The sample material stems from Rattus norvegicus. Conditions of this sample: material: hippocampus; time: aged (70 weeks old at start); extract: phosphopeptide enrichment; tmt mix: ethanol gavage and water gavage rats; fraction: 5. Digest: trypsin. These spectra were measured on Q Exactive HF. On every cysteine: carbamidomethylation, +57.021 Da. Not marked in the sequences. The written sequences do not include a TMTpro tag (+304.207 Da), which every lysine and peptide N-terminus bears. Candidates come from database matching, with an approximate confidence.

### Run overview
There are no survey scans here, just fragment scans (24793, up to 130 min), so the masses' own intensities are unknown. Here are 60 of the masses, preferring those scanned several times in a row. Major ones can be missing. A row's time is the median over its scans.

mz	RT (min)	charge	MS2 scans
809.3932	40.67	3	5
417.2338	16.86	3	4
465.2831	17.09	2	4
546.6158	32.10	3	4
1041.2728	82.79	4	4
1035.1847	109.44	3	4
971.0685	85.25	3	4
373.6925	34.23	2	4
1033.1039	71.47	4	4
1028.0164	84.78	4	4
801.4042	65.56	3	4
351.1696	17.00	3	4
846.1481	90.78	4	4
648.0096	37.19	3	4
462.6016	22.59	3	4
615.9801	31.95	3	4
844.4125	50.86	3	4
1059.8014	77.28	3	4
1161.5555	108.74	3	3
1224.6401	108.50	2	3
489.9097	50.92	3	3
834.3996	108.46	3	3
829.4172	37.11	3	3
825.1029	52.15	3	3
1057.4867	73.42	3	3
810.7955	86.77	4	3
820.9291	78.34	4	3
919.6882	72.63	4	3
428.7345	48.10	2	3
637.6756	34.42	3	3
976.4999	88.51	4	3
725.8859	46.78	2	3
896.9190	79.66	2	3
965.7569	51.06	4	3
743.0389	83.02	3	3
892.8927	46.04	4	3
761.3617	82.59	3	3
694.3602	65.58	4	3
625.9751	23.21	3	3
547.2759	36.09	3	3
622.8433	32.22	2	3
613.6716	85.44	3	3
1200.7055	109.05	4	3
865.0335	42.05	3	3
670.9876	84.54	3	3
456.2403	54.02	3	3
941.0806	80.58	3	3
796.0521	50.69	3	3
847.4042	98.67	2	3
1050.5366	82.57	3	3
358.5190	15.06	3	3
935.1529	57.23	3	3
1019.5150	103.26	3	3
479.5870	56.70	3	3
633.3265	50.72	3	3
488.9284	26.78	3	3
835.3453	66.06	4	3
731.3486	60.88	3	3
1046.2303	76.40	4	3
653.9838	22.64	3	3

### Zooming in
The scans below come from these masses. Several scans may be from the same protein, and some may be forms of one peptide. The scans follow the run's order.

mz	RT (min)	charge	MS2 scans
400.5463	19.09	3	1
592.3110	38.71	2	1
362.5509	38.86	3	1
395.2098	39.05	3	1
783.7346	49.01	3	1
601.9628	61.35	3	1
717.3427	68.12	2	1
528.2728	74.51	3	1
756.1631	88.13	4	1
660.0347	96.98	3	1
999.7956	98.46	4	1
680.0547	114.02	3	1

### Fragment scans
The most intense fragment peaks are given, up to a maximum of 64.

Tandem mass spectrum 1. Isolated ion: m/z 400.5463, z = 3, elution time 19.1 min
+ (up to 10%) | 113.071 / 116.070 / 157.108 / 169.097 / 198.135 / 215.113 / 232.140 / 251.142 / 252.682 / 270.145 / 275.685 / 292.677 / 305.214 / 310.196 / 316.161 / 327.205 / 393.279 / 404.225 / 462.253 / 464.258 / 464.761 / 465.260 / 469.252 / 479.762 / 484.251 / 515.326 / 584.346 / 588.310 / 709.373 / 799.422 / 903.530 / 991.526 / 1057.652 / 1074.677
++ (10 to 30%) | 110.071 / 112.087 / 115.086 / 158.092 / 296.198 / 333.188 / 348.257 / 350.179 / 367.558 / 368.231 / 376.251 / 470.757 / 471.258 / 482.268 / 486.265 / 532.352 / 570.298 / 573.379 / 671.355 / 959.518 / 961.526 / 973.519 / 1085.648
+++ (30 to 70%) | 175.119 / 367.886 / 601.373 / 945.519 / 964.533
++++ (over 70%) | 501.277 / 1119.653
Marked peaks: 175.119 [y1+]; 333.188 [y3+]; 404.225 [y4+]; 501.277 [y5+]; 251.142 [y5++]; 376.251 [b1+]; 532.352 [b2+]; 350.179 [b3++]; 157.108 [y1-H2O+]; 158.092 [y1-NH3+]; 316.161 [y3-NH3+]; 484.251 [y5-NH3+]; 570.298 [y6-H3PO4+]; 515.326 [b2-NH3+]; 601.373 [b3-H3PO4+]; 348.257 [a1+]; 671.355 [a3+]; 367.886 [prec-H3PO4+++]; 169.097 [int(PA)]; 112.087 [Imm-R-NH3]; 305.214 [intact tag]
Likeliest peptide: ARS[Phospho]PASAR, probability 90%

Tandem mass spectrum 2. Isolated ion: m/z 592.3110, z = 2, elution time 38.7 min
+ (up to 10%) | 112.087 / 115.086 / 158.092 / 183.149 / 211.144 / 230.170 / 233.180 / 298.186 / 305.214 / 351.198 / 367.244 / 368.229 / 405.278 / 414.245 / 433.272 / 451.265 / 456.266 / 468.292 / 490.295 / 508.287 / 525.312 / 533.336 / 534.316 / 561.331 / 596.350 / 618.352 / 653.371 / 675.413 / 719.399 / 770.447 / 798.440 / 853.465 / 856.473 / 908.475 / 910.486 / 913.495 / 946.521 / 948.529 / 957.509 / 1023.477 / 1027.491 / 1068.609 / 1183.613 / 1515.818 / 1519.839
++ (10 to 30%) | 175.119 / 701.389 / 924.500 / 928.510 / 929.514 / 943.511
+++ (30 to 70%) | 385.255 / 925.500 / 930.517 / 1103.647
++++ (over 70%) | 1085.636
Marked peaks: 175.119 [y1+]; 385.255 [y3+]; 433.272 [b1+]; 490.295 [b2+]; 561.331 [b3+]; 618.352 [b4+]; 158.092 [y1-NH3+]; 367.244 [y3-H2O+]; 368.229 [y3-NH3+]; 468.292 [y4-H3PO4+]; 525.312 [y5-H3PO4+]; 596.350 [y6-H3PO4+]; 653.371 [y7-H3PO4+]; 701.389 [b5-H3PO4+]; 798.440 [b6-H3PO4+]; 405.278 [a1+]; 533.336 [a3+]; 1183.613 [prec+]; 112.087 [Imm-R-NH3]; 305.214 [intact tag]
Likeliest peptide: QGAGT[Phospho]PLR, probability 99%

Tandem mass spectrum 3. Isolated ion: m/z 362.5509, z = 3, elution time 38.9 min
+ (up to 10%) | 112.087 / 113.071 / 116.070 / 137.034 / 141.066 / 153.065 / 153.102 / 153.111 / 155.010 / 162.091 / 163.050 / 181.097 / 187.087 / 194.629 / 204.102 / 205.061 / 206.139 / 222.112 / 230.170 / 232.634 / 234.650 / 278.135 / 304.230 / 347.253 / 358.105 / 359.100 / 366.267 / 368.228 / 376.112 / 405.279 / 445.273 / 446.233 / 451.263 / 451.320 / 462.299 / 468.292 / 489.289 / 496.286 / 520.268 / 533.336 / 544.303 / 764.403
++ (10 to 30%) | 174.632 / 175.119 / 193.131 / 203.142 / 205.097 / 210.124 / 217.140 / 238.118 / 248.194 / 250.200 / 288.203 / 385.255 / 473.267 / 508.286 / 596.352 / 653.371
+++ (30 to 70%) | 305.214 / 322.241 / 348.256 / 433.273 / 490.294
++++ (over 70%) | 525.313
Relative to scan 2, this peptide measures about 97.98 Da lighter. Shared peaks include scan 2's b1+, b2+, y1+ and y3+.
Marked peaks: 175.119 [y1+]; 288.203 [y2+]; 385.255 [y3+]; 193.131 [y3++]; 468.292 [y4+]; 234.650 [y4++]; 525.313 [y5+]; 596.352 [y6+]; 653.371 [y7+]; 433.273 [b1+]; 490.294 [b2+]; 368.228 [y3-NH3+]; 451.263 [y4-NH3+]; 508.286 [y5-NH3+]; 473.267 [b2-NH3+]; 544.303 [b3-NH3+]; 405.279 [a1+]; 462.299 [a2+]; 533.336 [a3+]; 113.071 [int(GT[Dehydrated]-CO)]; 141.066 [int(GT[Dehydrated])]; 153.102 [int(T[Dehydrated]P-CO)]; 181.097 [int(T[Dehydrated]P)]; 238.118 [int(GT[Dehydrated]P)]; 112.087 [Imm-R-NH3]; 305.214 [intact tag]
Likeliest peptide: QGAGT[Dehydrated]PLR, probability 90%

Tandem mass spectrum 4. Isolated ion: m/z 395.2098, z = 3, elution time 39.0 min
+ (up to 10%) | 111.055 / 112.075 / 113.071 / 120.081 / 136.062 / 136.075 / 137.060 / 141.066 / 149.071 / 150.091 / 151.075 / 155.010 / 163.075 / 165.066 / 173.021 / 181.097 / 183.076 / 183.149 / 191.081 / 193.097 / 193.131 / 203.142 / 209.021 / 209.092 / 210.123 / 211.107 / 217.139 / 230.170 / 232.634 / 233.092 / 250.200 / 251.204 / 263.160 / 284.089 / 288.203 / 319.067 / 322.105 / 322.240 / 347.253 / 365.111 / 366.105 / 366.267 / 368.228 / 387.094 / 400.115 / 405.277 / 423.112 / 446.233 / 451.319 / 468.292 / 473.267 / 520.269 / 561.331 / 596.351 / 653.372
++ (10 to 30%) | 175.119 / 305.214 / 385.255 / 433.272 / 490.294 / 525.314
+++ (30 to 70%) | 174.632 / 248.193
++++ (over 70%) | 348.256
Same neutral mass as scan 2, at another charge and at about the same time. The peaks in common include that scan's b1+, b2+, b3+, y1+ and y3+.
Marked peaks: 175.119 [y1+]; 288.203 [y2+]; 385.255 [y3+]; 193.131 [y3++]; 433.272 [b1+]; 490.294 [b2+]; 561.331 [b3+]; 368.228 [y3-NH3+]; 468.292 [y4-H3PO4+]; 525.314 [y5-H3PO4+]; 263.160 [y5-H3PO4++]; 596.351 [y6-H3PO4+]; 653.372 [y7-H3PO4+]; 473.267 [b2-NH3+]; 405.277 [a1+]; 305.214 [intact tag]
Likeliest peptide: QGAGT[Phospho]PLR, probability 99%

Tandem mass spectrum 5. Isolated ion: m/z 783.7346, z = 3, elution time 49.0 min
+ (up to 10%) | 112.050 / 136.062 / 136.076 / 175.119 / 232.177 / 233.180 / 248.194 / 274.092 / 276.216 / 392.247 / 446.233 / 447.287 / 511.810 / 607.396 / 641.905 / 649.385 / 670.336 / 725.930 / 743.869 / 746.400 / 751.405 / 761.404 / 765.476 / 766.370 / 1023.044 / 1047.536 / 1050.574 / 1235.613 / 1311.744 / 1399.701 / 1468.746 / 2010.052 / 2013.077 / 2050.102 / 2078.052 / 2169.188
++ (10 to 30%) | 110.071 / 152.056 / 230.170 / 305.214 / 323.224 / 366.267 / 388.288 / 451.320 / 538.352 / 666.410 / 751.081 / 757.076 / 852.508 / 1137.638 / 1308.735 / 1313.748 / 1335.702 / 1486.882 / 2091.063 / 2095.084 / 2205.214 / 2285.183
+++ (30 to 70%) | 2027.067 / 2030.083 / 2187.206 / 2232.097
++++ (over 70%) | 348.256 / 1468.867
Marked peaks: 451.320 [y1+]; 538.352 [y2+]; 666.410 [y3+]; 765.476 [y4+]; 852.508 [y5+]; 392.247 [b1+]; 1235.613 [b5+]; 649.385 [y3-NH3+]; 1050.574 [y7-CH4SO+]; 447.287 [b3-H3PO4++]; 511.810 [b4-H3PO4++]; 1137.638 [b5-H3PO4+]; 1399.701 [b7-H3PO4+]; 743.869 [b8-H3PO4++]; 751.081 [prec-H3PO4+++]; 305.214 [intact tag]
Likeliest peptide: SKS[Phospho]EDM[Oxidation]DSVQSK, probability 95%

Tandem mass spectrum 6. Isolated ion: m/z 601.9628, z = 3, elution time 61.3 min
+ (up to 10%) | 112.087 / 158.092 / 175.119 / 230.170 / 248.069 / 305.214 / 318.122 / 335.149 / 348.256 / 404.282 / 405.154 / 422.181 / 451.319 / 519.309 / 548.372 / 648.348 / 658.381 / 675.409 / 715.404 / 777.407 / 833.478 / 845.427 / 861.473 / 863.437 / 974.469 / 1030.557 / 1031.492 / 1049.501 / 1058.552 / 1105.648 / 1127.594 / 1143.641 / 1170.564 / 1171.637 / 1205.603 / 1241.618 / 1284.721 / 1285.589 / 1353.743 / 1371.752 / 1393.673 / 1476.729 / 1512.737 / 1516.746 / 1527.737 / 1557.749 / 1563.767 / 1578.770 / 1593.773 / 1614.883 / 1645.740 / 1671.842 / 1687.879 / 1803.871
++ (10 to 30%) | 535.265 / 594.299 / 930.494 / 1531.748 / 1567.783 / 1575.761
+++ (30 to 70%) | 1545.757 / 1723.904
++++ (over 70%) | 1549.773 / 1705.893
Marked peaks: 175.119 [y1+]; 335.149 [y2+]; 422.181 [y3+]; 535.265 [y4+]; 648.348 [y5+]; 404.282 [b1+]; 519.309 [b2+]; 675.409 [b3+]; 861.473 [b5+]; 158.092 [y1-NH3+]; 318.122 [y2-NH3+]; 405.154 [y3-NH3+]; 845.427 [y7-H3PO4+]; 974.469 [y8-H3PO4+]; 1031.492 [y9-H3PO4+]; 594.299 [y10-H3PO4++]; 658.381 [b3-NH3+]; 715.404 [b4-NH3+]; 930.494 [b6-H3PO4+]; 1058.552 [b7-H3PO4+]; 1171.637 [b8-H3PO4+]; 1284.721 [b9-H3PO4+]; 1371.752 [b10-H3PO4+]; 833.478 [a5+]; 1803.871 [prec+]; 112.087 [Imm-R-NH3]; 305.214 [intact tag]
Likeliest peptide: VDRGES[Phospho]QILSCR, probability 99%

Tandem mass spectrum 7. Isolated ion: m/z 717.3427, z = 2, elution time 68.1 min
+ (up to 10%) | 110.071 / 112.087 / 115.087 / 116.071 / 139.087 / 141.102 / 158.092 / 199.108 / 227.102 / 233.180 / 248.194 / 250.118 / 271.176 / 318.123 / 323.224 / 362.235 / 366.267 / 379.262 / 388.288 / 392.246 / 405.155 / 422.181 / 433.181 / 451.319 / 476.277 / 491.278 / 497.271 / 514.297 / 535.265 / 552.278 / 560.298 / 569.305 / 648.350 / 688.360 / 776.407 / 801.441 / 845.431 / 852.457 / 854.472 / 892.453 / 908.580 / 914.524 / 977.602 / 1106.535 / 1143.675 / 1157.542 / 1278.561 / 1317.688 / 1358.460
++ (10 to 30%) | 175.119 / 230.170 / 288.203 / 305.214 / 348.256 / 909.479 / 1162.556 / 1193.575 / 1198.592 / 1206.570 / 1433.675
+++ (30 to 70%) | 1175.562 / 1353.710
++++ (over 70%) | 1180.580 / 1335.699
Compared with scan 6, this peptide measures about 370.20 Da lighter. The peaks in common include that scan's y1+, y3+, y4+ and y5+. Moved by the same mass: that scan's b5+ to 491.278 (b2+ here).
Marked peaks: 175.119 [y1+]; 422.181 [y3+]; 535.265 [y4+]; 648.350 [y5+]; 776.407 [y6+]; 362.235 [b1+]; 491.278 [b2+]; 158.092 [y1-NH3+]; 318.123 [y2-NH3+]; 405.155 [y3-NH3+]; 845.431 [y7-H3PO4+]; 560.298 [b3-H3PO4+]; 688.360 [b4-H3PO4+]; 801.441 [b5-H3PO4+]; 914.524 [b6-H3PO4+]; 1433.675 [prec+]; 112.087 [Imm-R-NH3]; 305.214 [intact tag]
Likeliest peptide: GES[Phospho]QILSCR, probability 90%

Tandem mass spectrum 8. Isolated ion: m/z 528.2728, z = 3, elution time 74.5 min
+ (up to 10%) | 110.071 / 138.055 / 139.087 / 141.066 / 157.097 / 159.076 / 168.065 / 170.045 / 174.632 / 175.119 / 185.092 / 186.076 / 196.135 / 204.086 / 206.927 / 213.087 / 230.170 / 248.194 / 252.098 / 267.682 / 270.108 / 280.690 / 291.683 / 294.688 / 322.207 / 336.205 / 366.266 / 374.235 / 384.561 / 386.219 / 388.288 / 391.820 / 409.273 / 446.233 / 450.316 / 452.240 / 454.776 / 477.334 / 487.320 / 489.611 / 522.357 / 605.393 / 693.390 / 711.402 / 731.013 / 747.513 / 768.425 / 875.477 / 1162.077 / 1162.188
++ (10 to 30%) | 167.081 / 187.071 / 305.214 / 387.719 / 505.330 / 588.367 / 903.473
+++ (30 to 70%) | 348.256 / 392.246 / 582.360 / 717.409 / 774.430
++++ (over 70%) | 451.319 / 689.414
Marked peaks: 451.319 [y1+]; 582.360 [y2+]; 291.683 [y2++]; 711.402 [y3+]; 768.425 [y4+]; 392.246 [b1+]; 505.330 [b2+]; 693.390 [y3-H2O+]; 487.320 [b2-H2O+]; 588.367 [b3-H3PO4+]; 717.409 [b4-H3PO4+]; 774.430 [b5-H3PO4+]; 903.473 [b6-H3PO4+]; 477.334 [a2+]; 159.076 [int(EG-CO)]; 187.071 [int(EG)]; 305.214 [intact tag]
Likeliest peptide: SLT[Phospho]EGEMK, probability 99%

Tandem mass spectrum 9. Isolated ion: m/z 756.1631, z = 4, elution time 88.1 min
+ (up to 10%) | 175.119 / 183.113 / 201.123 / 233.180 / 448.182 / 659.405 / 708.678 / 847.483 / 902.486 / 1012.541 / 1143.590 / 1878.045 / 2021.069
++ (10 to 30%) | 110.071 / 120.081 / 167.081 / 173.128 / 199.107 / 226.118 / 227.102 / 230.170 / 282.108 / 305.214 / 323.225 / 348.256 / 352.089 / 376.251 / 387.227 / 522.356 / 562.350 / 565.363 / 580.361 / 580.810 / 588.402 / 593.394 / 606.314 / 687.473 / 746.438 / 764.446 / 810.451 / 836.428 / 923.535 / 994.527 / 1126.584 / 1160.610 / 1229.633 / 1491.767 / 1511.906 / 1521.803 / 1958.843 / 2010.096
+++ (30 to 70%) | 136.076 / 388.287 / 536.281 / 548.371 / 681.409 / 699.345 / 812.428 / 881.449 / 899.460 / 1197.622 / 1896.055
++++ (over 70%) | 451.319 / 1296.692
Marked peaks: 451.319 [y1+]; 580.361 [y2+]; 681.409 [y3+]; 810.451 [y4+]; 923.535 [y5+]; 1896.055 [y11+]; 2010.096 [y12+]; 376.251 [b1+]; 536.281 [b2+]; 699.345 [b3+]; 812.428 [b4+]; 899.460 [b5+]; 1012.541 [b6+]; 1126.584 [b7+]; 562.350 [y2-H2O+]; 1878.045 [y11-H2O+]; 881.449 [b5-H2O+]; 994.527 [b6-H2O+]; 348.256 [a1+]; 173.128 [int(LS-CO)]; 183.113 [int(LS-H2O)]; 201.123 [int(LS)]; 226.118 [int(PQ)]; 902.486 [int(PQKDE)]; 136.076 [Imm-Y]; 305.214 [intact tag]
Likeliest peptide: ACYLSINPQKDEALETEK, probability 99%

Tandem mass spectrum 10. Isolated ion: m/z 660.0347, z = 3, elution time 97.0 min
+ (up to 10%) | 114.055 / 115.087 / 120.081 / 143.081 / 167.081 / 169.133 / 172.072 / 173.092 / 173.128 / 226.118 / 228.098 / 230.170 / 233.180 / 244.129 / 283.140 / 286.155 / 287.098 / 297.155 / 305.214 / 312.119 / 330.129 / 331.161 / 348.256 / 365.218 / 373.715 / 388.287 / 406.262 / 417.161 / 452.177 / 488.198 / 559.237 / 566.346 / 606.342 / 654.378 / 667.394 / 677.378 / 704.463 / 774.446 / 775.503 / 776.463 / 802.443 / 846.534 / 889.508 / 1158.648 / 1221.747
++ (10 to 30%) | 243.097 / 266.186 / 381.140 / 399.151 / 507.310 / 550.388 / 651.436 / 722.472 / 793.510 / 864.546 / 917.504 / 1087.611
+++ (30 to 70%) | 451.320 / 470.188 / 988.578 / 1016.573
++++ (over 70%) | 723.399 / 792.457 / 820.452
Marked peaks: 451.320 [y1+]; 550.388 [y2+]; 651.436 [y3+]; 722.472 [y4+]; 793.510 [y5+]; 864.546 [y6+]; 406.262 [b1+]; 507.310 [b2+]; 654.378 [b3+]; 704.463 [y4-H2O+]; 775.503 [y5-H2O+]; 846.534 [y6-H2O+]; 723.399 [b4-H3PO4+]; 820.452 [b5-H3PO4+]; 917.504 [b6-H3PO4+]; 1016.573 [b7-H3PO4+]; 1087.611 [b8-H3PO4+]; 1158.648 [b9-H3PO4+]; 115.087 [int(AA-CO)]; 143.081 [int(AA)]; 173.092 [int(AT)]; 226.118 [int(AAT-H2O)]; 244.129 [int(AAT)]; 365.218 [int(PPVA)]; 120.081 [Imm-F]; 305.214 [intact tag]
Likeliest peptide: TTFS[Phospho]PPVAAATVK, probability 99%

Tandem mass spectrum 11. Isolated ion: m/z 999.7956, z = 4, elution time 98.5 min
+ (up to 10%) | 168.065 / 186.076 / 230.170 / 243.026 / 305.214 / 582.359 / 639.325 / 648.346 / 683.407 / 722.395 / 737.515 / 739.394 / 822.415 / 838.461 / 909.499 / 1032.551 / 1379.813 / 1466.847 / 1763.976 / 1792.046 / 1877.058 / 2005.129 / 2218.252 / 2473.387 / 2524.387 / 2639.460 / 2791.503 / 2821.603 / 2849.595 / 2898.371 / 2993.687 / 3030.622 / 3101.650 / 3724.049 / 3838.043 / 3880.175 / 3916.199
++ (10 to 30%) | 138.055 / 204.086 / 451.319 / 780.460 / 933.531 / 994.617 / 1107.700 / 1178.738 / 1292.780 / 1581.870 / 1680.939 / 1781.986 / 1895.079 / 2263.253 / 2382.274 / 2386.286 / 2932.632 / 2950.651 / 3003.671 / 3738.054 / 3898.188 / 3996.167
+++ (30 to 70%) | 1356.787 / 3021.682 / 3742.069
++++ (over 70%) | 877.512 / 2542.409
Marked peaks: 451.319 [y1+]; 582.359 [y2+]; 683.407 [y3+]; 780.460 [y4+]; 877.512 [y5+]; 1356.787 [y10+]; 737.515 [b1+]; 994.617 [b3+]; 1107.700 [b4+]; 1178.738 [b5+]; 1292.780 [b6+]; 1379.813 [b7+]; 1466.847 [b8+]; 1581.870 [b9+]; 1680.939 [b10+]; 1781.986 [b11+]; 1895.079 [b12+]; 2263.253 [b15+]; 2473.387 [b17+]; 1792.046 [y14-H3PO4+]; 2218.252 [y18-H3PO4+]; 2791.503 [y24-H3PO4+]; 1763.976 [b11-H2O+]; 1877.058 [b12-H2O+]; 2542.409 [b18-H3PO4+]; 2639.460 [b19-H3PO4+]; 2849.595 [b21-H3PO4+]; 2950.651 [b22-H3PO4+]; 3030.622 [b22-H2O+]; 3021.682 [b23-H3PO4+]; 3101.650 [b23-H2O+]; 3996.167 [prec+]; 305.214 [intact tag]
Likeliest peptide: KQELANSSDVTLPDRPLS[Phospho]PPLTAPPTMK, probability 99%

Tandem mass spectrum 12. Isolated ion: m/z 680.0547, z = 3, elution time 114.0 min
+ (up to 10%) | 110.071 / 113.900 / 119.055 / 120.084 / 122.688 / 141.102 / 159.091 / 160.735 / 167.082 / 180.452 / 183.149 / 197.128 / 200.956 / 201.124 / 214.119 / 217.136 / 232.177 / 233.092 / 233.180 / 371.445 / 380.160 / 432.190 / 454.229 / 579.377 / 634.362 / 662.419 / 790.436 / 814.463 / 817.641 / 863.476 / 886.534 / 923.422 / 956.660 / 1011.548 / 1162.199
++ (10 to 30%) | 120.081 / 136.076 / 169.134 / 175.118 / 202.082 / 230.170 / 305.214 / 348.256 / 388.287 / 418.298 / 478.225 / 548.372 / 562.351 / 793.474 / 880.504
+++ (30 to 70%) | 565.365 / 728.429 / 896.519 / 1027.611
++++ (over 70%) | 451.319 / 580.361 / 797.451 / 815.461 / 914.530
Marked peaks: 451.319 [y1+]; 580.361 [y2+]; 793.474 [y4+]; 880.504 [y5+]; 1011.548 [y6+]; 418.298 [b1+]; 565.365 [b2+]; 728.429 [b3+]; 815.461 [b4+]; 914.530 [b5+]; 1027.611 [b6+]; 562.351 [y2-H2O+]; 863.476 [y5-NH3+]; 797.451 [b4-H2O+]; 896.519 [b5-H2O+]; 886.534 [a5+]; 202.082 [int(SN)]; 214.119 [int(NV)]; 432.190 [int(MSNV)]; 120.081 [Imm-F]; 136.076 [Imm-Y]; 305.214 [intact tag]
Likeliest peptide: LFYSVLMSNVEK, probability 99%

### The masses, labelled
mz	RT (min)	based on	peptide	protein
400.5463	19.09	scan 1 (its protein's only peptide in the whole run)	ARS[Phospho]PASAR	Dhx37 (rests on one peptide)
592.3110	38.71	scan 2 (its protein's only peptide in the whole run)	QGAGT[Phospho]PLR	Tprg1l (rests on one peptide)
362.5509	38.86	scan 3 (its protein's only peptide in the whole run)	QGAGT[Dehydrated]PLR	Tprg1l (rests on one peptide)
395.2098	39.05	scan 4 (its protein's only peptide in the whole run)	QGAGT[Phospho]PLR	Tprg1l (rests on one peptide)
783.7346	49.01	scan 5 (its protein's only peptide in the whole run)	SKS[Phospho]EDM[Oxidation]DSVQSK	Atf7ip (rests on one peptide)
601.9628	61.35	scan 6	VDRGES[Phospho]QILSCR	Slc14a1
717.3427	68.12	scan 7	GES[Phospho]QILSCR	Slc14a1
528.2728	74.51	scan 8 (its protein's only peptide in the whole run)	SLT[Phospho]EGEMK	Sash1 (rests on one peptide)
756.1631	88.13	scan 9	ACYLSINPQKDEALETEK	Actr1b
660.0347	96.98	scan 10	TTFS[Phospho]PPVAAATVK	Rap1gap2
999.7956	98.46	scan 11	KQELANSSDVTLPDRPLS[Phospho]PPLTAPPTMK	Rap1gap2
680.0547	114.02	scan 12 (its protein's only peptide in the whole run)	LFYSVLMSNVEK	Me1 (rests on one peptide)

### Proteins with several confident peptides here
- Scans 6 and 7: 2 peptides of Urea transporter 1 (Slc14a1, A0A8I5ZWN6). These scans cover residues 66-77 of its 440 residues.
- Scans 10 and 11: 2 peptides of RAP1 GTPase activating protein 2 (Rap1gap2, A0A8I6AMZ1). These scans cover residues 105-132 and 618-630 of its 808 residues.